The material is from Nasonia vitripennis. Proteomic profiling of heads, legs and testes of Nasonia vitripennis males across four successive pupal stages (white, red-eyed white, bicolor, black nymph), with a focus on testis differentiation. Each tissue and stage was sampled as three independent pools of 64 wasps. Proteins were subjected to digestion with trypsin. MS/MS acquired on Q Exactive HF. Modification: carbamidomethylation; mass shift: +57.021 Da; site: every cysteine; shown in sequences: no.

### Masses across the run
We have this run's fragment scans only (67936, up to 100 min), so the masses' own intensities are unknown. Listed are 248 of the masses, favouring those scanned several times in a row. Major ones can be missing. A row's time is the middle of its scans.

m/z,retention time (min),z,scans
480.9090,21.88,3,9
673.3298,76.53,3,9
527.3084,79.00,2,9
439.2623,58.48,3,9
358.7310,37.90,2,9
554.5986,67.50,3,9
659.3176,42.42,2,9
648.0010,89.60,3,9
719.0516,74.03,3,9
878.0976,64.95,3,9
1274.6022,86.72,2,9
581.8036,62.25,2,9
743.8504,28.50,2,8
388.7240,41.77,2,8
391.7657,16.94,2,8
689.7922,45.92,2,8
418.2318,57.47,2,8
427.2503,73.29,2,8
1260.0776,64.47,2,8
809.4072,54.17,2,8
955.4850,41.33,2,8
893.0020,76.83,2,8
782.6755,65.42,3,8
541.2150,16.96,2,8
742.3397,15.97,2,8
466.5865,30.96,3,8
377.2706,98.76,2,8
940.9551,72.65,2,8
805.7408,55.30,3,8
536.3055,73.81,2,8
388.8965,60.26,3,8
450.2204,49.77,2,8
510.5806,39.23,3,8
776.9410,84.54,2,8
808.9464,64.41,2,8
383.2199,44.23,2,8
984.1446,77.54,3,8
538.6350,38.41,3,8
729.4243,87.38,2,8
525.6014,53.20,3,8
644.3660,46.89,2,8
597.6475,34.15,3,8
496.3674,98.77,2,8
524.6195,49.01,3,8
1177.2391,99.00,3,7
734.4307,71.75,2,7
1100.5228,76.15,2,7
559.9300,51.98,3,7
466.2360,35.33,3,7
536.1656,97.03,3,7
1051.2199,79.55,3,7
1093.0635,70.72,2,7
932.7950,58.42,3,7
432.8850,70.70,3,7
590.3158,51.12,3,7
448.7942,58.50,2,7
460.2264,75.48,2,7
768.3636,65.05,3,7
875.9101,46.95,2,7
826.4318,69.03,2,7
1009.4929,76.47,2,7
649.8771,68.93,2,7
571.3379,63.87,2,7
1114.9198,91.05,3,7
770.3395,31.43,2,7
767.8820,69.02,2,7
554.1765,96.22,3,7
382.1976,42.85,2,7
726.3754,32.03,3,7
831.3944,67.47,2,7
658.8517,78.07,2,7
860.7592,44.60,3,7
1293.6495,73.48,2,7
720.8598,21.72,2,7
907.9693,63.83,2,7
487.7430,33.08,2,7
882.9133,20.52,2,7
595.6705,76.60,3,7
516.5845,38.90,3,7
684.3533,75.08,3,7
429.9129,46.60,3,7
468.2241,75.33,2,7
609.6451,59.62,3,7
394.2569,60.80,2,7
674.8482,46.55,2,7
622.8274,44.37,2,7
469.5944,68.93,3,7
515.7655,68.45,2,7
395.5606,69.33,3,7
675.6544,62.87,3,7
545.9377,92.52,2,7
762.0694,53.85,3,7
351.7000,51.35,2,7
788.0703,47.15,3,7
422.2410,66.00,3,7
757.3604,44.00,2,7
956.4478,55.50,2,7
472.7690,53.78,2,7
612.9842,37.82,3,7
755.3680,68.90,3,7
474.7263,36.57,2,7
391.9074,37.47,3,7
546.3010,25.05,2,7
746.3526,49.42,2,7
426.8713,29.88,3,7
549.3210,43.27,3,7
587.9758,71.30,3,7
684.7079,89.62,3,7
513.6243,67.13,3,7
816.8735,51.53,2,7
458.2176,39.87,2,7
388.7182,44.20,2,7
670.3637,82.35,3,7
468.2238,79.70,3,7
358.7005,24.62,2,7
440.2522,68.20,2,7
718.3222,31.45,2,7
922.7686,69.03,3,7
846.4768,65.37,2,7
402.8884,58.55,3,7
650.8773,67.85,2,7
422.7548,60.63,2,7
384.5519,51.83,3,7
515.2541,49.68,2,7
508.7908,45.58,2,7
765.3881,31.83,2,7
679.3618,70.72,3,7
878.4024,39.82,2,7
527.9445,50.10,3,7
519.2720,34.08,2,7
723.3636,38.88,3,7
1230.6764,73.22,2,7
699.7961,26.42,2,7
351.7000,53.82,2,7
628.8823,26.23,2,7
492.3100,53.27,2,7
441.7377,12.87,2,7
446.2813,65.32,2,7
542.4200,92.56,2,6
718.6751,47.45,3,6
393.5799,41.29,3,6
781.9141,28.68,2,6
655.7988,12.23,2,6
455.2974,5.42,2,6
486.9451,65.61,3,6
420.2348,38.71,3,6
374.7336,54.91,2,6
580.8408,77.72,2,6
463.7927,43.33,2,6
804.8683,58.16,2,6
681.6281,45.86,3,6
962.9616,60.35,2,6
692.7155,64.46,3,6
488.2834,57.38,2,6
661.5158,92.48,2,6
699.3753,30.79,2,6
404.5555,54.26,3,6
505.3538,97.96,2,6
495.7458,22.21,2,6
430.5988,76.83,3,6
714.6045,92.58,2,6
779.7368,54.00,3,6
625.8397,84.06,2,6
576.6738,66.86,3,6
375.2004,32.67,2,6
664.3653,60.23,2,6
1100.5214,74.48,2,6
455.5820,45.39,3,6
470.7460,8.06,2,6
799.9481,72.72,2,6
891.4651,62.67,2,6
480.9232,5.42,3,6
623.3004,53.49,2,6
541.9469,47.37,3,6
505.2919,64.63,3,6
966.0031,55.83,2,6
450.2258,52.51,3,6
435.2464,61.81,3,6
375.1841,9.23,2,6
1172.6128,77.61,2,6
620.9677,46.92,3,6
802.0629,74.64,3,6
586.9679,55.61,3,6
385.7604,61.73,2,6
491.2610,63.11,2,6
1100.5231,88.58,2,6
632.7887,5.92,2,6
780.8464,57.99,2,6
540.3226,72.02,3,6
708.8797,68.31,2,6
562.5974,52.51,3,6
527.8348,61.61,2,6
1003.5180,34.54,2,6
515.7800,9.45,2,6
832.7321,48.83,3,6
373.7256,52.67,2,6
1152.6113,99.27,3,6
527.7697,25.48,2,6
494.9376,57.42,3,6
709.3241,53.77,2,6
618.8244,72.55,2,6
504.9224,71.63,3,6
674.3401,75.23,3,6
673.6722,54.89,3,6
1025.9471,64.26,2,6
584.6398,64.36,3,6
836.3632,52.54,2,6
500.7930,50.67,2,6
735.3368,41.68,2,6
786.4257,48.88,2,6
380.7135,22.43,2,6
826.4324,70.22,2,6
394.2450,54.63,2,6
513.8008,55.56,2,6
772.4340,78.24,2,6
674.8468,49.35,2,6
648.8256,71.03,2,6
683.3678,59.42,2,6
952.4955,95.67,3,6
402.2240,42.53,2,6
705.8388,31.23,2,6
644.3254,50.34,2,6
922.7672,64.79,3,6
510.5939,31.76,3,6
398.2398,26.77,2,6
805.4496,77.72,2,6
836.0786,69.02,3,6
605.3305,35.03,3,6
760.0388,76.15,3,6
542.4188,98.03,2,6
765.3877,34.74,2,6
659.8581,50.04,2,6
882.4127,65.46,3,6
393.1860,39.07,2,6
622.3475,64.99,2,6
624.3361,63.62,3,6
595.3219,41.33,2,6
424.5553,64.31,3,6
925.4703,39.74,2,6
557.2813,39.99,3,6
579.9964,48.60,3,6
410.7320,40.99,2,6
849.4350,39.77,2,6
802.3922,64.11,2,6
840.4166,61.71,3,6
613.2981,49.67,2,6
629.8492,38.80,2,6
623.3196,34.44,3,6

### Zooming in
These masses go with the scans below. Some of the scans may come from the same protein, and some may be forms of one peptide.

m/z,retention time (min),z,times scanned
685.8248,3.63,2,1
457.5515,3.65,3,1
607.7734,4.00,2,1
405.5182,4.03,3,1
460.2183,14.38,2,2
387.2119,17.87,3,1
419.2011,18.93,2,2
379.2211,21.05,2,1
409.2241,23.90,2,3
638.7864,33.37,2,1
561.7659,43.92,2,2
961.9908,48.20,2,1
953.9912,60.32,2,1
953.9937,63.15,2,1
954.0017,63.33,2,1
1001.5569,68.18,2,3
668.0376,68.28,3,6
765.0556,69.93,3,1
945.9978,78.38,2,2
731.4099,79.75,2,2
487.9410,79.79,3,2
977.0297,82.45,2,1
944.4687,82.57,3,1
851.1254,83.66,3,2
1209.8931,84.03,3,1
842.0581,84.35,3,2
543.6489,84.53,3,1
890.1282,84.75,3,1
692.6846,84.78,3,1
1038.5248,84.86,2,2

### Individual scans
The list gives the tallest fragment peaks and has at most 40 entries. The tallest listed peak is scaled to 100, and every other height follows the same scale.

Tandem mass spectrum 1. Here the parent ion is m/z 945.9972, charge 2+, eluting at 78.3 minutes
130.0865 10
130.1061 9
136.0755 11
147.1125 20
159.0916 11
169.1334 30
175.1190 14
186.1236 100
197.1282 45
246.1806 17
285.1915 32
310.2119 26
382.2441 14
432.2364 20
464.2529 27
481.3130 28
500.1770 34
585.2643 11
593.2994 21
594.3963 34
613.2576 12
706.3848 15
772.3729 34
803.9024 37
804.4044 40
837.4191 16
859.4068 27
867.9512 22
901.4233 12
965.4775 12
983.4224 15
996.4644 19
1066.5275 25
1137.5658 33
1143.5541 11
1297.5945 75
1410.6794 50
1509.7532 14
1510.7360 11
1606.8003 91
Fragment assignments:
mz,ion
147.11,y1 +K
246.18,y2 +V
464.25,y4 +SM
593.30,y5 +E
706.38,y6 +L
837.42,y7 +M
965.48,y8 +Q
1066.53,y9 +T
1137.57,y10 +A
1297.59,y11 +C
1410.68,y12 +I
1509.75,y13 +V
1606.80,y14 +P
803.90,y14++
867.95,y15++ +K
285.19,b3 +VGK
382.24,b4 +P
481.31,b5 +V
594.40,b6 +I
130.09,y1-NH3
169.13,int. PV-CO
186.12,int. GK
197.13,int. PV
310.21,int. PVI
804.40,y14++ isotope
Proposed peptide: VGKPVICATQMLESMVK
Estimated confidence: confident, 99%

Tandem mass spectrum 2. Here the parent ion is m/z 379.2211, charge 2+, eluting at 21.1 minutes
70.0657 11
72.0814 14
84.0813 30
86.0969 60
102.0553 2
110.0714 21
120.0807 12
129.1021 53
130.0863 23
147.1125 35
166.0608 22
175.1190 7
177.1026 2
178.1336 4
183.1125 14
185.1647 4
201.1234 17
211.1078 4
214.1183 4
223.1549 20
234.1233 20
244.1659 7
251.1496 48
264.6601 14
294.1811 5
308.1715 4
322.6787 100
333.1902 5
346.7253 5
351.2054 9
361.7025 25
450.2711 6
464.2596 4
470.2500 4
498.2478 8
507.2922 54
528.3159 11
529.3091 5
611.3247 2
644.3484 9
Fragment assignments:
mz,ion
147.11,y1 +K
294.18,y2 +F
351.21,y3 +G
450.27,y4 +V
507.29,y5 +G
644.35,y6 +H
322.68,y6++
251.15,b2 +LH
308.17,b3 +G
464.26,b5 +VG
611.32,b6 +F
129.10,y1-H2O
130.09,y1-NH3
333.19,y3-H2O
223.15,a2
214.12,int. GVG
72.08,imm. V
84.08,imm. K-NH3
86.10,imm. L/I
110.07,imm. H
120.08,imm. F
Proposed peptide: LHGVGFK
Estimated confidence: confident, 99%

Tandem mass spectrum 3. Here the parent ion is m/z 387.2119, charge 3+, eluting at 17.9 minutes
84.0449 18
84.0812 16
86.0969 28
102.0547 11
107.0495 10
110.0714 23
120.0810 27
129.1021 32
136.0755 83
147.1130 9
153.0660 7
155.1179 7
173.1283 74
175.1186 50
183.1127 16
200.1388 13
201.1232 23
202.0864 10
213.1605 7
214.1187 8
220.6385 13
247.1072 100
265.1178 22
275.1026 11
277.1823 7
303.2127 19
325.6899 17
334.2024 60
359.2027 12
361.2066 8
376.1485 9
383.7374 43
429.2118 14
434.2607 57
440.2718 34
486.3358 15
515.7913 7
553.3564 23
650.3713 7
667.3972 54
Fragment assignments:
mz,ion
175.12,y1 +R
303.21,y2 +K
440.27,y3 +H
220.64,y3++
553.36,y4 +L
277.18,y4++
667.40,y5 +N
334.20,y5++
383.74,y6++ +V
434.26,y7++ +T
515.79,y8++ +Y
429.21,b7++
650.37,y5-NH3
325.69,y5-NH3++
275.10,b2-H2O
376.15,b3-H2O
102.05,a1
265.12,a2
173.13,int. TV-CO
183.11,int. TV-H2O
201.12,int. TV
214.12,int. VN
84.04,imm. E-H2O
84.08,imm. K-NH3
86.10,imm. L/I
110.07,imm. H
136.08,imm. Y
Proposed peptide: EYTVNLHKR
Estimated confidence: confident, 99%

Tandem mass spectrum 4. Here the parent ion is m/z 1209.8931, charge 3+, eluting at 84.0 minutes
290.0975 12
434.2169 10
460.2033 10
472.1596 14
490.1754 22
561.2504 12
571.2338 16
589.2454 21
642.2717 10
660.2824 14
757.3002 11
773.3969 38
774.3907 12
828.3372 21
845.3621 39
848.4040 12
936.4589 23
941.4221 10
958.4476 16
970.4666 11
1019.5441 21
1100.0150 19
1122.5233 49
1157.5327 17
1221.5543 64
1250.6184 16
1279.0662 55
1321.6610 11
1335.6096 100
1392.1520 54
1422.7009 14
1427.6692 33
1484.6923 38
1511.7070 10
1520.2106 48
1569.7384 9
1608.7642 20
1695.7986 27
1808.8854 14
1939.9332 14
Fragment assignments:
mz,ion
434.22,y3 +CVR
773.40,y6 +PLE
936.46,y7 +Y
1122.52,y9 +GE
1250.62,y10 +K
1321.66,y11 +A
1422.70,y12 +T
1608.76,y14 +GE
1695.80,y15 +S
848.40,y15++
1808.89,y16 +L
1939.93,y17 +M
970.47,y17++
1100.02,y19++ +CV
1157.53,y20++ +D
1221.55,y22++ +GA
1279.07,y23++ +D
1335.61,y24++ +L
1392.15,y25++ +I
1427.67,y26++ +A
1484.69,y27++ +N
1520.21,y28++ +A
1569.74,y29++ +V
490.18,b5
589.25,b6 +V
660.28,b7 +A
845.36,b9 +NA
958.45,b10 +I
1511.71,y28-NH3++
571.23,b6-H2O
642.27,b7-H2O
757.30,b8-NH3
828.34,b9-NH3
941.42,b10-NH3
561.25,a6
290.10,int. SSD
Proposed peptide: AESSDVANAILDGADCVMLSGETAKGEYPLECVR
Estimated confidence: confident, 99%

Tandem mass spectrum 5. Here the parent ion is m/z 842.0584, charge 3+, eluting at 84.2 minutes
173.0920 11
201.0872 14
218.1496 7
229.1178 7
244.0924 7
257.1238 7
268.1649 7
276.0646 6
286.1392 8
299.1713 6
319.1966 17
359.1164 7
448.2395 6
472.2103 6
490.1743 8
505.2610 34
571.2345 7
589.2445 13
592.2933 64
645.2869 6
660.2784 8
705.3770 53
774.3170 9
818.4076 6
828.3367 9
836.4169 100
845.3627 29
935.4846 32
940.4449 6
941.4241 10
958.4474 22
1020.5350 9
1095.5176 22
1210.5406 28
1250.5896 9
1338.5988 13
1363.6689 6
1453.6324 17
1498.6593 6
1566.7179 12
Compared with scan 4, the neutral mass is about 1103.50 Da lighter. Recurring here: that scan's b5, b6, b7, b9 and b10. Moved by the same mass: scan 4's y11 to 218.15 (y2 here), y12 to 319.20 (y3 here), y14 to 505.26 (y5 here), y15 to 592.29 (y6 here), y16 to 705.38 (y7 here).
Fragment assignments:
mz,ion
218.15,y2 +AK
319.20,y3 +T
448.24,y4 +E
505.26,y5 +G
592.29,y6 +S
705.38,y7 +L
836.42,y8 +M
935.48,y9 +V
1095.52,y10 +C
1210.54,y11 +D
1338.60,y13 +GA
1453.63,y14 +D
1566.72,y15 +L
201.09,b2 +AE
490.17,b5 +SSD
589.24,b6 +V
660.28,b7 +A
845.36,b9 +NA
958.45,b10 +I
818.41,y8-H2O
571.23,b6-H2O
828.34,b9-NH3
940.44,b10-H2O
941.42,b10-NH3
173.09,a2
229.12,int. LD
244.09,int. DGA
257.12,int. ANA
276.06,int. DC
286.14,int. DVA
299.17,int. NAI
359.12,int. DGAD
Proposed peptide: AESSDVANAILDGADCVMLSGETAK
Estimated confidence: confident, 99%

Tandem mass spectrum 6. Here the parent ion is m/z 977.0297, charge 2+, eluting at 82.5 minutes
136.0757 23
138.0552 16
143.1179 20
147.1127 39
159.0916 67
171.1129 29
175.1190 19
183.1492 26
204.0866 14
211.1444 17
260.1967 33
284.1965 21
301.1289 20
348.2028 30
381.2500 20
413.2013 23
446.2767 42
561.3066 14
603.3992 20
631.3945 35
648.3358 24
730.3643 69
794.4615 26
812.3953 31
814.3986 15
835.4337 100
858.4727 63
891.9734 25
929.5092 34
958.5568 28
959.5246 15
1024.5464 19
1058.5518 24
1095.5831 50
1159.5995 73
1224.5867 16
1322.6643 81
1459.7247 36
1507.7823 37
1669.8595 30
Fragment assignments:
mz,ion
147.11,y1 +K
260.20,y2 +L
446.28,y3 +W
561.31,y4 +D
648.34,y5 +S
858.47,y7 +PL
929.51,y8 +A
1058.55,y9 +E
1159.60,y10 +T
1322.66,y11 +Y
1459.72,y12 +H
730.36,y12++
1669.86,y14 +PL
835.43,y14++
891.97,y15++ +L
171.11,b2 +GI
284.20,b3 +L
381.25,b4 +P
631.39,b6 +LH
794.46,b7 +Y
1024.55,b9 +TE
1095.58,b10 +A
1507.78,b14
143.12,a2
603.40,a6
183.15,int. LP-CO
211.14,int. LP
301.13,int. HY
348.20,int. PLH
413.20,int. PLSD
136.08,imm. Y
159.09,imm. W
Proposed peptide: GILPLHYTEAPLSDWLK
Estimated confidence: confident, 99%

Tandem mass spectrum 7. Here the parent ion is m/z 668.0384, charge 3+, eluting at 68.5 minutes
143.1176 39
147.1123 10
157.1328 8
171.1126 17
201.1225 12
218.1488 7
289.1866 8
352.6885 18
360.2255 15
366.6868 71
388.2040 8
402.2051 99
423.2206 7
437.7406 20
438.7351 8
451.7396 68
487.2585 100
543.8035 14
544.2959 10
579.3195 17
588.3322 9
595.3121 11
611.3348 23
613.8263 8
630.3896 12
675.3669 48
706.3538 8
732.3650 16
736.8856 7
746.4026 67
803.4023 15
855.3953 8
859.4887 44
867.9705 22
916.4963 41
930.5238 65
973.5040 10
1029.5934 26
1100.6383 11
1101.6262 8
Fragment assignments:
mz,ion
147.11,y1 +K
218.15,y2 +A
289.19,y3 +A
360.23,y4 +A
588.33,y6 +VE
675.37,y7 +S
746.40,y8 +A
859.49,y9 +I
930.52,y10 +A
1029.59,y11 +V
1100.64,y12 +A
867.97,y18++
916.50,y19++ +P
611.33,y19+++
171.11,b2 +AV
451.74,b9++
973.50,b10 +A
487.26,b10++
201.12,y2-NH3
143.12,a2
423.22,int. PPID
595.31,int. PPIDAT
Proposed peptide: AVPPIDATHAVAIASVEAAAK
Estimated confidence: confident, 99%

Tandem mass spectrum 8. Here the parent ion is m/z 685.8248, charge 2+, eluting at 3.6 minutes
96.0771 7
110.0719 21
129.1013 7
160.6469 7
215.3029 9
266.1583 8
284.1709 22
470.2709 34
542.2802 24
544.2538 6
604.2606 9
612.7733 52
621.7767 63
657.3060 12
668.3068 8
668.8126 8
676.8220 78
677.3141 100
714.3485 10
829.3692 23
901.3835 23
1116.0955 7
Fragment assignments:
mz,ion
284.17,y2 +HK
470.27,y4 +SV
714.35,y6 +ED
829.37,y7 +D
542.28,b4
657.31,b5 +D
901.38,b7 +ED
612.77,b10++ +SVH
129.10,y1-H2O
604.26,b10-NH3++
676.82,precursor-H2O++
677.31,precursor-NH3++
110.07,imm. H
Proposed peptide: RRNDDEDSVHK
Estimated confidence: confident, 99%

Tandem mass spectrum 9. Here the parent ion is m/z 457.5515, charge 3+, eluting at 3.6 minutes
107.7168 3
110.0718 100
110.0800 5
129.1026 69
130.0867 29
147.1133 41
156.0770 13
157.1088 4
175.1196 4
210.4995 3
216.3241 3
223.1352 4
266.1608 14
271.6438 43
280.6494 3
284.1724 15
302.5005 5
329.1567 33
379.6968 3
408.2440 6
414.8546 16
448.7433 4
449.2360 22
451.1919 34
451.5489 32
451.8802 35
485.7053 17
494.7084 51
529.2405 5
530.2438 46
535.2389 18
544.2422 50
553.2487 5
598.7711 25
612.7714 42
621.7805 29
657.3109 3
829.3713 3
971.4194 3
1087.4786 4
Same neutral mass as scan 8, at another charge and at about the same time. Shared peaks include that scan's b5, b10++, y2 and y7.
Fragment assignments:
mz,ion
147.11,y1 +K
284.17,y2 +H
829.37,y7
157.11,b2++ +RR
271.64,b4++ +ND
657.31,b5 +D
329.16,b5++
451.19,b7++ +ED
494.71,b8++ +S
1087.48,b9 +V
544.24,b9++
612.77,b10++ +H
129.10,y1-H2O
130.09,y1-NH3
266.16,y2-H2O
598.77,y10-H2O++
485.71,b8-H2O++
535.24,b9-H2O++
451.55,precursor-H2O+++
451.88,precursor-NH3+++
110.07,imm. H
Proposed peptide: RRNDDEDSVHK
Estimated confidence: confident, 99%

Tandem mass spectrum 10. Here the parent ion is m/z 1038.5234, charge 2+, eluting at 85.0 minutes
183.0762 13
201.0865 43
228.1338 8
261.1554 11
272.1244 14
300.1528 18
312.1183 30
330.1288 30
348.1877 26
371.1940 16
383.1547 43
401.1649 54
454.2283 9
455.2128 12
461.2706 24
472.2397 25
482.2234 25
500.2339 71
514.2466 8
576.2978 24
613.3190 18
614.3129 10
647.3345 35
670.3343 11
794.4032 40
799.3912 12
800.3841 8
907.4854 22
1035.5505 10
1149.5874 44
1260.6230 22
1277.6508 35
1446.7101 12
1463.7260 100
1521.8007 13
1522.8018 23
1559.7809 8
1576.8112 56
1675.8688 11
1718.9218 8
Fragment assignments:
mz,ion
261.16,y2 +NK
348.19,y3 +S
461.27,y4 +L
576.30,y5 +D
647.33,y6 +A
794.40,y7 +F
907.49,y8 +L
1035.55,y9 +Q
1149.59,y10 +N
1277.65,y11 +Q
1463.73,y12 +W
1576.81,y13 +I
1675.87,y14 +V
201.09,b2 +EA
330.13,b3 +E
401.16,b4 +A
500.23,b5 +V
613.32,b6 +I
799.39,b7 +W
1260.62,y11-NH3
1446.71,y12-NH3
1559.78,y13-NH3
183.08,b2-H2O
312.12,b3-H2O
383.15,b4-H2O
482.22,b5-H2O
472.24,a5
272.12,int. AEA
300.15,int. EAV
371.19,int. AEAV
Proposed peptide: EAEAVIWQNQLFADLSNK
Estimated confidence: confident, 99%

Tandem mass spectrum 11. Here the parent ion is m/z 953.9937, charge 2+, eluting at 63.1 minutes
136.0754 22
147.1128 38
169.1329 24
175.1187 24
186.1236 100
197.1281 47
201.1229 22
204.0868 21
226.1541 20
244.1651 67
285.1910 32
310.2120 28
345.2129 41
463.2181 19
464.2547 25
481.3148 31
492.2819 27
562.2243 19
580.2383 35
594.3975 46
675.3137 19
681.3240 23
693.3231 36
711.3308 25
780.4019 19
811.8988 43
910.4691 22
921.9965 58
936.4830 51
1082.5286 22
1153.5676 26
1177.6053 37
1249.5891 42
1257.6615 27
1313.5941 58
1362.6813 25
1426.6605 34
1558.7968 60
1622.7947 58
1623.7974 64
Against scan 1, the neutral mass is about 15.99 Da heavier. Shared peaks include that scan's b3, b5, b6, y1 and y4. Shifted by that mass: scan 1's y9 to 1082.53, y10 to 1153.57, y11 to 1313.59, y12 to 1426.66, y14 to 1622.79.
Fragment assignments:
mz,ion
147.11,y1 +K
464.25,y4 +SMV
1082.53,y9
1153.57,y10 +A
1313.59,y11 +C
1426.66,y12 +I
1622.79,y14 +PV
811.90,y14++
285.19,b3 +VGK
481.31,b5 +PV
594.40,b6 +I
1249.59,y11-CH4SO
1362.68,y12-CH4SO
1558.80,y14-CH4SO
922.00,precursor-CH4SO++
310.21,int. PVI
1623.80,y14 isotope
Proposed peptide: VGKPVICATQM[+15.9949]LESMVK
Estimated confidence: fairly confident, 90%

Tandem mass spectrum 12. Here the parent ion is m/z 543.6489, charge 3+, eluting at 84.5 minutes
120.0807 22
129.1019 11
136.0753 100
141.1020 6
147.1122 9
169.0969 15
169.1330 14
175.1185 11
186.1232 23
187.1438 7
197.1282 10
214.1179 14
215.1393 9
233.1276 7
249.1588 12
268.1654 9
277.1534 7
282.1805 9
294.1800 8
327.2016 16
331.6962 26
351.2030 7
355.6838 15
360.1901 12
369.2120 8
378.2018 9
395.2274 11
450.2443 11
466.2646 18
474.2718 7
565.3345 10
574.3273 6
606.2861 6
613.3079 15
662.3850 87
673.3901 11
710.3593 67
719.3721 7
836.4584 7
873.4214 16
Fragment assignments:
mz,ion
147.11,y1 +K
294.18,y2 +F
395.23,y3 +T
466.26,y4 +A
565.33,y5 +V
662.39,y6 +P
331.70,y6++
277.15,b2 +LY
378.20,b3 +T
129.10,y1-H2O
360.19,b3-H2O
673.39,b6-H2O
836.46,b7-H2O
249.16,a2
169.13,int. PV-CO
187.14,int. TL-CO
197.13,int. PV
215.14,int. TL
268.17,int. PVA
369.21,int. PVAT
120.08,imm. F
136.08,imm. Y
Proposed peptide: LYTLVTYIPVATFK
Estimated confidence: confident, 99%
Apparently also in the isolation window: NVIFPAIYPYFQR [z=3] - y1 175.12, b2 214.12, b3 327.20, y3 450.24, b4 474.27, y4 613.31, y5 710.36, y6 873.42

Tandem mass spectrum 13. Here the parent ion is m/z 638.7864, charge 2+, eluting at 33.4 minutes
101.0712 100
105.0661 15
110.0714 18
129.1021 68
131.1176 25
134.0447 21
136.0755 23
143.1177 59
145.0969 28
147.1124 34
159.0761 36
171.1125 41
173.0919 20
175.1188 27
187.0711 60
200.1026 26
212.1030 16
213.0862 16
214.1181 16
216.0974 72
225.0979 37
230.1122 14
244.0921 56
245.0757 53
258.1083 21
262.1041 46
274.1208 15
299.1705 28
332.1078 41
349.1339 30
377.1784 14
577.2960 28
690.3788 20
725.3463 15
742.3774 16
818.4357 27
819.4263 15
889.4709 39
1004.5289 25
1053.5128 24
Fragment assignments:
mz,ion
134.04,y1 +D
262.10,y2 +Q
349.13,y3 +S
171.11,b2 +GL
299.17,b3 +Q
742.38,b7
244.09,y2-H2O
245.08,y2-NH3
332.11,y3-NH3
725.35,b7-NH3
143.12,a2
101.07,imm. Q
Proposed peptide: GLQTENVDASQD
Estimated confidence: confident, 99%
Apparently also in the isolation window: DAAQAQLTVSDR [z=2] - y1 175.12, b2 187.07, b3 258.11, y3 377.18, y5 577.30, y6 690.38, y7 818.44, y8 889.47

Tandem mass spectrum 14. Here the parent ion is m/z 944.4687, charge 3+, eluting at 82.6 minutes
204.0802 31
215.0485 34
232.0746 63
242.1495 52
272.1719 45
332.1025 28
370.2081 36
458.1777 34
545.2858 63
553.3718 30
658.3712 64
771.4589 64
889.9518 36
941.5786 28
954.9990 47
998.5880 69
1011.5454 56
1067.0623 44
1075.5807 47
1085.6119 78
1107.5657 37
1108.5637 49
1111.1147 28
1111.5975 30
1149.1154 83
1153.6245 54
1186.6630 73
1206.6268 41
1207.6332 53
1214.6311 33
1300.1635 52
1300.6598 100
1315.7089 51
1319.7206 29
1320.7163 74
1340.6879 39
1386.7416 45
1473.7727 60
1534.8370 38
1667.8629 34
Fragment assignments: nothing assigned
Proposed peptide: unknown

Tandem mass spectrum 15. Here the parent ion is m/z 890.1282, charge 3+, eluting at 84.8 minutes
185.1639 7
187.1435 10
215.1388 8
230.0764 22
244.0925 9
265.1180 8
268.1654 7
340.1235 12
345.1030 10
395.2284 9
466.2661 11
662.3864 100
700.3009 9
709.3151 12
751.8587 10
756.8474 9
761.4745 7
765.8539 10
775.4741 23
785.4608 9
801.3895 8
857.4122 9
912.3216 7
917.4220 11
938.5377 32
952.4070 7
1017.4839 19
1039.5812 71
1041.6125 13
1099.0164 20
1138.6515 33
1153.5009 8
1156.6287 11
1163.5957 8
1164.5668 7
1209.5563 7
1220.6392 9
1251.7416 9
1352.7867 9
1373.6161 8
Compared with scan 12, this peptide measures about 1039.44 Da heavier. Recurring here: scan 12's y3, y4 and y6.
Fragment assignments:
mz,ion
395.23,y3 +TFK
466.27,y4 +A
662.39,y6 +PV
775.47,y7 +I
938.54,y8 +Y
1039.58,y9 +T
1138.65,y10 +V
1251.74,y11 +L
1352.79,y12 +T
230.08,b2 +ND
345.10,b3 +D
912.32,b8
1153.50,b10 +KL
709.32,b12++ +YT
765.85,b13++ +L
700.30,b12-H2O++
756.85,b13-H2O++
857.41,b15-NH3++
187.14,int. TL-CO
215.14,int. TL
265.12,int. YT
268.17,int. PVA
Proposed peptide: NDDEDSVHKLYTLVTYIPVATFK
Estimated confidence: fairly confident, 90%

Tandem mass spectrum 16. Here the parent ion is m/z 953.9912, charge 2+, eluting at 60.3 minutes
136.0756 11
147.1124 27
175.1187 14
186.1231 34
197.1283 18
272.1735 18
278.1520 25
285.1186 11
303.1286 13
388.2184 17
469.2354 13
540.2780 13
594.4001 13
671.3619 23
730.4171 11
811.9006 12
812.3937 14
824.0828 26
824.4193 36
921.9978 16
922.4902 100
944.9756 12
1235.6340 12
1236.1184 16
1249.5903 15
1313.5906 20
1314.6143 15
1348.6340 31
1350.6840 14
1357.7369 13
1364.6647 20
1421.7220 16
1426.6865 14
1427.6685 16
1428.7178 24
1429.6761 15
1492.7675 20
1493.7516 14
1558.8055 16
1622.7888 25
Same precursor as scan 11, but 3 min earlier. Shared peaks include that scan's b6, y1, y11, y12, y14 and y14++.
Fragment assignments:
mz,ion
147.11,y1 +K
1313.59,y11
1426.69,y12 +I
1622.79,y14 +PV
811.90,y14++
594.40,b6
1249.59,y11-CH4SO
1558.81,y14-CH4SO
922.00,precursor-CH4SO++
944.98,precursor-H2O++
Proposed peptide: VGKPVICATQM[+15.9949]LESMVK
Estimated confidence: tentative, 55%
Lower-ranked matches: VGKPVICATQMLESM[+15.9949]VK - doubtful, 35%
Positional isomers that this scan does not fully resolve.

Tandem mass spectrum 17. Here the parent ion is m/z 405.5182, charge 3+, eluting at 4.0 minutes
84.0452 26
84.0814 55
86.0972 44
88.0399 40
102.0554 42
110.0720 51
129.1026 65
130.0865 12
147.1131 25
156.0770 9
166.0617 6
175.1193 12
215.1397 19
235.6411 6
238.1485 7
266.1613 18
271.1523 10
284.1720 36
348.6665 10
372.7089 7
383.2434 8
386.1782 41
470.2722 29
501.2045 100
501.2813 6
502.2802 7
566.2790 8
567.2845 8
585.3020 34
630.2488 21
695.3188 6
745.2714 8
Compared with scan 9, this peptide measures about 156.10 Da lighter. The peaks in common include that scan's y1 and y2. Shifted by that mass: scan 9's b5 to 501.20 (b4 here).
Fragment assignments:
mz,ion
147.11,y1 +K
284.17,y2 +H
383.24,y3 +V
470.27,y4 +S
235.64,y4++
585.30,y5 +D
271.15,b2 +RN
386.18,b3 +D
501.20,b4 +D
630.25,b5 +E
745.27,b6 +D
129.10,y1-H2O
130.09,y1-NH3
266.16,y2-H2O
567.28,y5-H2O
348.67,y6-H2O++
84.05,imm. E-H2O
84.08,imm. K-NH3
88.04,imm. D
102.06,imm. E
110.07,imm. H
Proposed peptide: RNDDEDSVHK
Estimated confidence: confident, 99%

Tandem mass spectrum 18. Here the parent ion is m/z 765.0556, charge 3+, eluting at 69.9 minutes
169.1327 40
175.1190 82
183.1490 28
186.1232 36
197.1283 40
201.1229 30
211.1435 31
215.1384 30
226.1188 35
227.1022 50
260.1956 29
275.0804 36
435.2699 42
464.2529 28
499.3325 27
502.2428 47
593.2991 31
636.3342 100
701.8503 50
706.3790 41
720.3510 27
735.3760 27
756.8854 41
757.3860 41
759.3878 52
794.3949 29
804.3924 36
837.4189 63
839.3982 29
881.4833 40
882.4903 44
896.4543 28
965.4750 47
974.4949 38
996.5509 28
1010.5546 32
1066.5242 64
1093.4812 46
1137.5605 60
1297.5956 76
Compared with scan 1, this peptide measures about 402.17 Da heavier. Recurring here: scan 1's y4, y5, y6, y7, y8, y9, y10 and y11.
Fragment assignments:
mz,ion
464.25,y4
593.30,y5 +E
706.38,y6 +L
837.42,y7 +M
965.48,y8 +Q
1066.52,y9 +T
1137.56,y10 +A
1297.60,y11 +C
896.45,y16++
275.08,b2 +CN
502.24,b4 +KV
794.39,b14++
Proposed peptide: CNKVGKPVICATQMLESMVK
Estimated confidence: confident, 99%

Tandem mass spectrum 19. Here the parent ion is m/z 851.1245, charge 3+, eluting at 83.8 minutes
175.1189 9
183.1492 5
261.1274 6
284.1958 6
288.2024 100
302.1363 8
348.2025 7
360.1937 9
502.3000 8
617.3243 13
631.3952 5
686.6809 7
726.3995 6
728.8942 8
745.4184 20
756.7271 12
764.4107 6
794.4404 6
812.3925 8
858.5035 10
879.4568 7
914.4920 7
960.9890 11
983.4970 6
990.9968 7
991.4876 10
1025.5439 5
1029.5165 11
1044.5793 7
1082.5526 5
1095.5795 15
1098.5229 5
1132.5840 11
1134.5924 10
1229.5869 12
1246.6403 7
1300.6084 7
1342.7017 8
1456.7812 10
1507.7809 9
Compared with scan 6, the neutral mass is about 598.31 Da heavier. Recurring here: scan 6's b3, b6, b10 and b14. Moved by the same mass: that scan's y1 to 745.42 (y6 here), y2 to 858.50 (y7 here), y3 to 1044.58 (y8 here), y5 to 1246.64 (y10 here), y7 to 1456.78 (y12 here).
Fragment assignments:
mz,ion
175.12,y1 +R
288.20,y2 +I
502.30,y4 +VD
617.32,y5 +D
745.42,y6 +K
858.50,y7 +L
1044.58,y8 +W
1246.64,y10 +SD
1456.78,y12 +PL
728.89,y12++
764.41,y13++ +A
879.46,y15++ +TE
960.99,y16++ +Y
1029.52,y17++ +H
1134.59,y19++ +PL
756.73,y19+++
284.20,b3 +GIL
631.40,b6 +PLH
1095.58,b10
1507.78,b14
1025.54,b18++
1132.58,b20++ +VD
1342.70,y11-NH3
302.14,int. TEA
348.20,int. PLH
Proposed peptide: GILPLHYTEAPLSDWLKDVDIR
Estimated confidence: confident, 99%

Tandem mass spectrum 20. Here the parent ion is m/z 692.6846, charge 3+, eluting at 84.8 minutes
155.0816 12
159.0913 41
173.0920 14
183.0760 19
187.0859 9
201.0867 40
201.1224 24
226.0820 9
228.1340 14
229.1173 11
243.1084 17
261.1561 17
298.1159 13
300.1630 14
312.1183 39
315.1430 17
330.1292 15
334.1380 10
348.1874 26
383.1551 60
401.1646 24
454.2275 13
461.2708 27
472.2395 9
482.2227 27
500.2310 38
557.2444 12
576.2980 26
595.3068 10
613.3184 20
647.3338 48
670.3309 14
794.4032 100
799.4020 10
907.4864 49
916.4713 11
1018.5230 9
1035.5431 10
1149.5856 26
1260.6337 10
Same neutral mass as scan 10, in a different charge state and at about the same time. Recurring here: that scan's y3, y4, y5, y6, y7, y8, y9 and y10.
Fragment assignments:
mz,ion
261.16,y2 +NK
348.19,y3 +S
461.27,y4 +L
576.30,y5 +D
647.33,y6 +A
794.40,y7 +F
907.49,y8 +L
1035.54,y9 +Q
1149.59,y10 +N
201.09,b2 +EA
330.13,b3 +E
401.16,b4 +A
500.23,b5 +V
613.32,b6 +I
799.40,b7 +W
1018.52,y9-NH3
183.08,b2-H2O
312.12,b3-H2O
383.16,b4-H2O
482.22,b5-H2O
595.31,b6-H2O
173.09,a2
472.24,a5
201.12,int. LS
229.12,int. DL
243.11,int. QN
315.14,int. WQ
334.14,int. FAD
557.24,int. WQNQ
159.09,imm. W
Proposed peptide: EAEAVIWQNQLFADLSNK
Estimated confidence: confident, 99%

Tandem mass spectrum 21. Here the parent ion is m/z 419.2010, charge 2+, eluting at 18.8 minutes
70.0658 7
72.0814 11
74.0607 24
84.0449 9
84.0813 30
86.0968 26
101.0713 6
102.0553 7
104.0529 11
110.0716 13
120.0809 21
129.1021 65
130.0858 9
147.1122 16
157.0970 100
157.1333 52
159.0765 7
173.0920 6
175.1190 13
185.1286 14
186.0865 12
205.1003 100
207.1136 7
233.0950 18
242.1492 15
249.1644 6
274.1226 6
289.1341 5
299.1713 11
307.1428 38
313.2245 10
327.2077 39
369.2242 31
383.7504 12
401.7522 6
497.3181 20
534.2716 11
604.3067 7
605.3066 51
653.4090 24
Fragment assignments:
mz,ion
147.11,y1 +K
307.14,y2 +C
534.27,y4 +NI
605.31,y5 +A
233.10,b2 +TM
129.10,y1-H2O
130.09,y1-NH3
289.13,y2-H2O
74.06,a1
205.10,a2
299.17,int. ANI
84.08,imm. K-NH3
86.10,imm. L/I
104.05,imm. M
Proposed peptide: TMANICK
Estimated confidence: confident, 99%
Apparently also in the isolation window: AIGVKPPR [z=2] - y1 175.12, b2 185.13, b3 242.15, y3 369.22, y4 497.32, y6 653.41

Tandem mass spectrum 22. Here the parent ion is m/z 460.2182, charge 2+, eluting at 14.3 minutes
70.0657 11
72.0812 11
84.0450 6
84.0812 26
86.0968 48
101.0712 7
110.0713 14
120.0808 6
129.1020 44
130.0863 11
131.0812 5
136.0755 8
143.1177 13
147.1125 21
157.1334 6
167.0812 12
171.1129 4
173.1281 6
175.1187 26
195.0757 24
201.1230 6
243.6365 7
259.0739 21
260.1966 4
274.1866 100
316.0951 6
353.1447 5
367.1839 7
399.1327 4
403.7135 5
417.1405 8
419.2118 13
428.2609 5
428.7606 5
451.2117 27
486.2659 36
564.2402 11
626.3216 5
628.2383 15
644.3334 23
Fragment assignments:
mz,ion
175.12,y1 +R
274.19,y2 +V
486.27,y4 +PD
243.64,y4++
644.33,y6 +GT
626.32,y6-H2O
259.07,b2-NH3
316.10,b3-NH3
417.14,b4-NH3
628.24,b6-H2O
101.07,a1
451.21,precursor-H2O++
70.07,imm. P
72.08,imm. V
84.05,imm. Q-NH3
Proposed peptide: QM[+15.9949]GTPDVR
Estimated confidence: confident, 99%

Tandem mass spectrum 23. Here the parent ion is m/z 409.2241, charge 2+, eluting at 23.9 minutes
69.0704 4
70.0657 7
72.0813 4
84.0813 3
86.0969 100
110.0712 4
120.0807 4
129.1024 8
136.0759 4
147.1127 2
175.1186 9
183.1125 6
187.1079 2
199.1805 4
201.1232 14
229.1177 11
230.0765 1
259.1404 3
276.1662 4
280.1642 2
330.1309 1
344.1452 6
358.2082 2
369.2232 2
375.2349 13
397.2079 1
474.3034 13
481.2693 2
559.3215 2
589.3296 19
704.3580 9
Fragment assignments:
mz,ion
175.12,y1 +R
276.17,y2 +T
375.23,y3 +V
474.30,y4 +V
589.33,y5 +D
704.36,y6 +D
229.12,b2 +ID
344.15,b3 +D
259.14,y2-NH3
358.21,y3-NH3
201.12,a2
330.13,int. DDV
72.08,imm. V
86.10,imm. L/I
Proposed peptide: IDDVVTR
Estimated confidence: confident, 99%

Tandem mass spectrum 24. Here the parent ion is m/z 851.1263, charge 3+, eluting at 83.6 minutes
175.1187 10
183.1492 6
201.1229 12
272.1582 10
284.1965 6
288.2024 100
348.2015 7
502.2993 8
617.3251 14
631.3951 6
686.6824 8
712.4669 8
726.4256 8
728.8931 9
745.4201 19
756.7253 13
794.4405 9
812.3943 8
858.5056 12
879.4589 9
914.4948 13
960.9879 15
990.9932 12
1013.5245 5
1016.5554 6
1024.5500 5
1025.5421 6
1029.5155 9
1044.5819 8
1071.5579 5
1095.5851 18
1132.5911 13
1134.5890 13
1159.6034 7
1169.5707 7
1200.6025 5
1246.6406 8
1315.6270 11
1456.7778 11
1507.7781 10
Same precursor as scan 19 and at about the same time. Recurring here: scan 19's y10, y12, y12++, y15++, y16++, y17++, y19++ and y19+++.
Fragment assignments:
mz,ion
175.12,y1 +R
288.20,y2 +I
502.30,y4 +VD
617.33,y5 +D
745.42,y6 +K
858.51,y7 +L
1044.58,y8 +W
1159.60,y9 +D
1246.64,y10 +S
1456.78,y12 +PL
728.89,y12++
879.46,y15++ +TEA
960.99,y16++ +Y
1029.52,y17++ +H
1134.59,y19++ +PL
756.73,y19+++
284.20,b3 +GIL
631.40,b6 +PLH
1024.55,b9 +YTE
1095.59,b10 +A
1507.78,b14
1025.54,b18++
1132.59,b20++ +VD
201.12,int. LS
348.20,int. PLH
Proposed peptide: GILPLHYTEAPLSDWLKDVDIR
Estimated confidence: confident, 99%

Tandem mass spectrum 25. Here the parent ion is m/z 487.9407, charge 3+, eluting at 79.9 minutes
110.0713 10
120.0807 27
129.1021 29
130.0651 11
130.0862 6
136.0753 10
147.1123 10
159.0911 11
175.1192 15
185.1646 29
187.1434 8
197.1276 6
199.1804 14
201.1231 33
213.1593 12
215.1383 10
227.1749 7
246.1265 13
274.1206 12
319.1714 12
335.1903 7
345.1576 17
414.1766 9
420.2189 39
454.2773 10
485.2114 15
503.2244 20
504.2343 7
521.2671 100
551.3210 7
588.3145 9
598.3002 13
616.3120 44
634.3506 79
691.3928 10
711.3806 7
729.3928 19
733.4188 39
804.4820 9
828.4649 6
Fragment assignments:
mz,ion
175.12,y1 +R
319.17,y3 +SG
420.22,y4 +T
521.27,y5 +T
634.35,y6 +I
733.42,y7 +V
274.12,b2 +CL
345.16,b3 +A
503.22,b5 +SA
616.31,b6 +I
729.39,b7 +I
828.46,b8 +V
504.23,y5-NH3
414.18,b4-H2O
485.21,b5-H2O
598.30,b6-H2O
711.38,b7-H2O
246.13,a2
588.31,a6
185.16,int. IV-CO
187.14,int. IT-CO
197.13,int. IT-H2O
199.18,int. II-CO
213.16,int. IV
215.14,int. IT
227.17,int. II
Proposed peptide: CLASAIIVITTSGR
Estimated confidence: confident, 99%

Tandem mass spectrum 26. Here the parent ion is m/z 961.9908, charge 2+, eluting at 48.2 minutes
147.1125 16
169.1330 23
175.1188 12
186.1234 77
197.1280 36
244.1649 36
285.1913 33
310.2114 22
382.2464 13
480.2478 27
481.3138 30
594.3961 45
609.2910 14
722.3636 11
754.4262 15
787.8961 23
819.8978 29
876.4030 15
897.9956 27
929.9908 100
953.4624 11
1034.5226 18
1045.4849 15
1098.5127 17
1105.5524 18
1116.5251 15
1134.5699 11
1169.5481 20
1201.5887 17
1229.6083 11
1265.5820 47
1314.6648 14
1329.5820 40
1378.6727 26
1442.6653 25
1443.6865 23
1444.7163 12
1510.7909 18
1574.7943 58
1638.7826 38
Against scan 11, this peptide measures about 15.99 Da heavier. Shared peaks include scan 11's b3, b5, b6 and y1. Shifted by that mass: scan 11's y4 to 480.25, y9 to 1098.51, y10 to 1169.55, y11 to 1329.58, y12 to 1442.67.
Fragment assignments:
mz,ion
147.11,y1 +K
480.25,y4 +SM[+15.9949]V
609.29,y5 +E
1098.51,y9
1169.55,y10 +A
1329.58,y11 +C
1442.67,y12 +I
1638.78,y14 +PV
819.90,y14++
285.19,b3 +VGK
382.25,b4 +P
481.31,b5 +V
594.40,b6 +I
754.43,b7 +C
1034.52,y9-CH4SO
1105.55,y10-CH4SO
1265.58,y11-CH4SO
1378.67,y12-CH4SO
1574.79,y14-CH4SO
787.90,y14-CH4SO++
929.99,precursor-CH4SO++
310.21,int. PVI
Proposed peptide: VGKPVICATQM[+15.9949]LESM[+15.9949]VK
Estimated confidence: confident, 99%

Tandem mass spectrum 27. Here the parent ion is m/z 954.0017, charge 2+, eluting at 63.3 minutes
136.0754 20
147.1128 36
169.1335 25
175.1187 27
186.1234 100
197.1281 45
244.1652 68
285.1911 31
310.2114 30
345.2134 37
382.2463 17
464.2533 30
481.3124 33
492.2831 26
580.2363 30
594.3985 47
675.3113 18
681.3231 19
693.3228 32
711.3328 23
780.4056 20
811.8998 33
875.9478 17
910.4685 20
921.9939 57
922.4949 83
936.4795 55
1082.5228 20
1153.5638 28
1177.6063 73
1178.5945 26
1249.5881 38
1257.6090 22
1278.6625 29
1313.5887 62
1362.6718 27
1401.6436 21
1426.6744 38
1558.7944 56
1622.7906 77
Same precursor as scan 11 and at about the same time. Recurring here: scan 11's y1, y4, y9, y10, y11, y12, y14 and y14++.
Fragment assignments:
mz,ion
147.11,y1 +K
464.25,y4 +SMV
1082.52,y9
1153.56,y10 +A
1313.59,y11 +C
1426.67,y12 +I
1622.79,y14 +PV
811.90,y14++
875.95,y15++ +K
285.19,b3 +VGK
382.25,b4 +P
481.31,b5 +V
594.40,b6 +I
1249.59,y11-CH4SO
1362.67,y12-CH4SO
1558.79,y14-CH4SO
921.99,precursor-CH4SO++
310.21,int. PVI
922.49,precursor-CH4SO++ isotope
Proposed peptide: VGKPVICATQM[+15.9949]LESMVK
Estimated confidence: fairly confident, 90%

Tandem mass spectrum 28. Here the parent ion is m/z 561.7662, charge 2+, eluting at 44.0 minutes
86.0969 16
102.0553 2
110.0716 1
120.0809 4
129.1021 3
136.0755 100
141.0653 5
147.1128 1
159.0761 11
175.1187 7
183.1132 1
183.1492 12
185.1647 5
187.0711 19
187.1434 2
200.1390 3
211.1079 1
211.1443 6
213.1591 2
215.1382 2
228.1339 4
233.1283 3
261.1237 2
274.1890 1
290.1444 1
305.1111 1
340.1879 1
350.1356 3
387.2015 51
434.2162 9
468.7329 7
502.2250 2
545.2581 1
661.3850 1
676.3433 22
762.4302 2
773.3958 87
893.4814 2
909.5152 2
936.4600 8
Against scan 4, this peptide measures about 2505.14 Da lighter. Shared peaks include scan 4's y3, y6 and y7.
Fragment assignments:
mz,ion
175.12,y1 +R
274.19,y2 +V
434.22,y3 +C
676.34,y5 +LE
773.40,y6 +P
387.20,y6++
936.46,y7 +Y
468.73,y7++
187.07,b2 +GE
350.14,b3 +Y
159.08,a2
183.15,int. PL-CO
211.14,int. PL
233.13,int. YP-CO
261.12,int. YP
340.19,int. PLE
86.10,imm. L/I
102.06,imm. E
136.08,imm. Y
Proposed peptide: GEYPLECVR
Estimated confidence: confident, 99%

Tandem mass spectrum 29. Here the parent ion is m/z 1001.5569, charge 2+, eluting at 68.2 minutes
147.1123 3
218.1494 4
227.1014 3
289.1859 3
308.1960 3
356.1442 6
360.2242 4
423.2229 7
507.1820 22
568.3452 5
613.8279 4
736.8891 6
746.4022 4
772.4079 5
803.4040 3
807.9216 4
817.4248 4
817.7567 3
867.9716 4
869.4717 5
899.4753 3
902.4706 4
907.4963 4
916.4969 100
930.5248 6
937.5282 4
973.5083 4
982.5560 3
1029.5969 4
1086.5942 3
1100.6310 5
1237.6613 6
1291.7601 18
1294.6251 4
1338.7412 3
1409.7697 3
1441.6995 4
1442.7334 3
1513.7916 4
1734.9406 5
Same neutral mass as scan 7, in a different charge state and at about the same time. Shared peaks include that scan's y3, y4, y8, y10, y11, y12, y18++ and y19++.
Fragment assignments:
mz,ion
147.11,y1 +K
218.15,y2 +A
289.19,y3 +A
360.22,y4 +A
746.40,y8
930.52,y10 +AI
1029.60,y11 +V
1100.63,y12 +A
1338.74,y14 +TH
1409.77,y15 +A
1734.94,y18 +PID
867.97,y18++
916.50,y19++ +P
902.47,b9
973.51,b10 +A
907.50,y19-H2O++
308.20,int. PPI
423.22,int. PPID
Proposed peptide: AVPPIDATHAVAIASVEAAAK
Estimated confidence: confident, 99%

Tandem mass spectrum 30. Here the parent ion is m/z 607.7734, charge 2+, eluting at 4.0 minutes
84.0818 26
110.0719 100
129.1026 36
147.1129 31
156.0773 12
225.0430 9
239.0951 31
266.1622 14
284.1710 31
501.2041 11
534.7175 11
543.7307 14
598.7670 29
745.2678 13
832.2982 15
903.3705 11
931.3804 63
Same neutral mass as scan 17, in a different charge state and at about the same time. The peaks in common include that scan's b4, b6, y1 and y2.
Fragment assignments:
mz,ion
147.11,y1 +K
284.17,y2 +H
501.20,b4
745.27,b6 +ED
832.30,b7 +S
931.38,b8 +V
534.72,b9++ +H
129.10,y1-H2O
266.16,y2-H2O
598.77,precursor-H2O++
84.08,imm. K-NH3
110.07,imm. H
Proposed peptide: RNDDEDSVHK
Estimated confidence: confident, 99%

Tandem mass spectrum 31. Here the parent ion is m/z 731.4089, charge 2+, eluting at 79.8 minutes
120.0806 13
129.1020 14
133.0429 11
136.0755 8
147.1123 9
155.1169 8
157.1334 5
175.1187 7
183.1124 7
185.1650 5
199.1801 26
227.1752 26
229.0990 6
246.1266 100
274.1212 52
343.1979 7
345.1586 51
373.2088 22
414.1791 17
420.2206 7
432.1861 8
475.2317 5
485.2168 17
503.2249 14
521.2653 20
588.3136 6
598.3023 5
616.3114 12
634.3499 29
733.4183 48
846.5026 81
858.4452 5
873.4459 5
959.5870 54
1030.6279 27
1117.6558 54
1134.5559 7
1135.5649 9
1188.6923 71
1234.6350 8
Same neutral mass as scan 25, at another charge and at about the same time. Shared peaks include scan 25's b3, b5, b6, y1, y4, y5, y6 and y7.
Fragment assignments:
mz,ion
175.12,y1 +R
420.22,y4 +TSG
521.27,y5 +T
634.35,y6 +I
733.42,y7 +V
846.50,y8 +I
959.59,y9 +I
1030.63,y10 +A
1117.66,y11 +S
1188.69,y12 +A
274.12,b2 +CL
345.16,b3 +A
432.19,b4 +S
503.22,b5 +A
616.31,b6 +I
414.18,b4-H2O
485.22,b5-H2O
598.30,b6-H2O
133.04,a1
246.13,a2
475.23,a5
588.31,a6
199.18,int. II-CO
227.18,int. II
343.20,int. LASA
Proposed peptide: CLASAIIVITTSGR
Estimated confidence: confident, 99%

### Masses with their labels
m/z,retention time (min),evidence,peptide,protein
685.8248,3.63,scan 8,RRNDDEDSVHK,Large ribosomal subunit protein eL31 (A0A7M7H4W1)
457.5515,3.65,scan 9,RRNDDEDSVHK,Large ribosomal subunit protein eL31 (A0A7M7H4W1)
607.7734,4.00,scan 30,RNDDEDSVHK,Large ribosomal subunit protein eL31 (A0A7M7H4W1)
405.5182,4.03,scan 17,RNDDEDSVHK,Large ribosomal subunit protein eL31 (A0A7M7H4W1)
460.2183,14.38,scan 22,QM[+15.9949]GTPDVR,Large ribosomal subunit protein eL31 (A0A7M7H4W1)
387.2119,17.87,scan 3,EYTVNLHKR,Large ribosomal subunit protein eL31 (A0A7M7H4W1)
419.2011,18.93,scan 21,TMANICK,Pyruvate kinase (A0A7M7G204)
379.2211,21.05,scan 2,LHGVGFK,Large ribosomal subunit protein eL31 (A0A7M7H4W1)
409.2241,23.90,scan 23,IDDVVTR,Large ribosomal subunit protein eL31 (A0A7M7H4W1)
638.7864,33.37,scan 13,GLQTENVDASQD,Large ribosomal subunit protein eL31 (A0A7M7H4W1)
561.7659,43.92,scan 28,GEYPLECVR,Pyruvate kinase (A0A7M7G204)
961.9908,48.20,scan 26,VGKPVICATQM[+15.9949]LESM[+15.9949]VK,Pyruvate kinase (A0A7M7G204)
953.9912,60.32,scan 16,VGKPVICATQM[+15.9949]LESMVK (site uncertain),Pyruvate kinase (A0A7M7G204)
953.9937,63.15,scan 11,VGKPVICATQM[+15.9949]LESMVK,Pyruvate kinase (A0A7M7G204)
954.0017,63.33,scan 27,VGKPVICATQM[+15.9949]LESMVK,Pyruvate kinase (A0A7M7G204)
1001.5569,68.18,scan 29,AVPPIDATHAVAIASVEAAAK,Pyruvate kinase (A0A7M7G204)
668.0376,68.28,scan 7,AVPPIDATHAVAIASVEAAAK,Pyruvate kinase (A0A7M7G204)
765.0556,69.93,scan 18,CNKVGKPVICATQMLESMVK,Pyruvate kinase (A0A7M7G204)
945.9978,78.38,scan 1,VGKPVICATQMLESMVK,Pyruvate kinase (A0A7M7G204)
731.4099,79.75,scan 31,CLASAIIVITTSGR,Pyruvate kinase (A0A7M7G204)
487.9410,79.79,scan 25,CLASAIIVITTSGR,Pyruvate kinase (A0A7M7G204)
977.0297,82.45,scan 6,GILPLHYTEAPLSDWLK,Pyruvate kinase (A0A7M7G204)
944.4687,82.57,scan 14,unknown,-
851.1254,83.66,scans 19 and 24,GILPLHYTEAPLSDWLKDVDIR,Pyruvate kinase (A0A7M7G204)
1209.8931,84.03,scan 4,AESSDVANAILDGADCVMLSGETAKGEYPLECVR,Pyruvate kinase (A0A7M7G204)
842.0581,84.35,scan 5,AESSDVANAILDGADCVMLSGETAK,Pyruvate kinase (A0A7M7G204)
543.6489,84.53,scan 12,LYTLVTYIPVATFK,Large ribosomal subunit protein eL31 (A0A7M7H4W1)
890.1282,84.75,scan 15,NDDEDSVHKLYTLVTYIPVATFK,Large ribosomal subunit protein eL31 (A0A7M7H4W1)
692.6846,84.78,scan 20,EAEAVIWQNQLFADLSNK,Pyruvate kinase (A0A7M7G204)
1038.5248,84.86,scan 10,EAEAVIWQNQLFADLSNK,Pyruvate kinase (A0A7M7G204)

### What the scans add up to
- Scans 1, 4, 5, 6, 7, 10, 11, 16, 18, 19, 20, 21, 24, 25, 26, 27, 28, 29 and 31: 11 peptides of Pyruvate kinase (A0A7M7G204). These scans cover residues 365-384, 391-484 and 516-537 of its 579 residues.
- Scans 2, 3, 8, 9, 12, 13, 15, 17, 22, 23 and 30: 9 peptides of Large ribosomal subunit protein eL31 (100117921, A0A7M7H4W1). These scans cover residues 14-36, 53-60 and 88-124 of its 124 residues.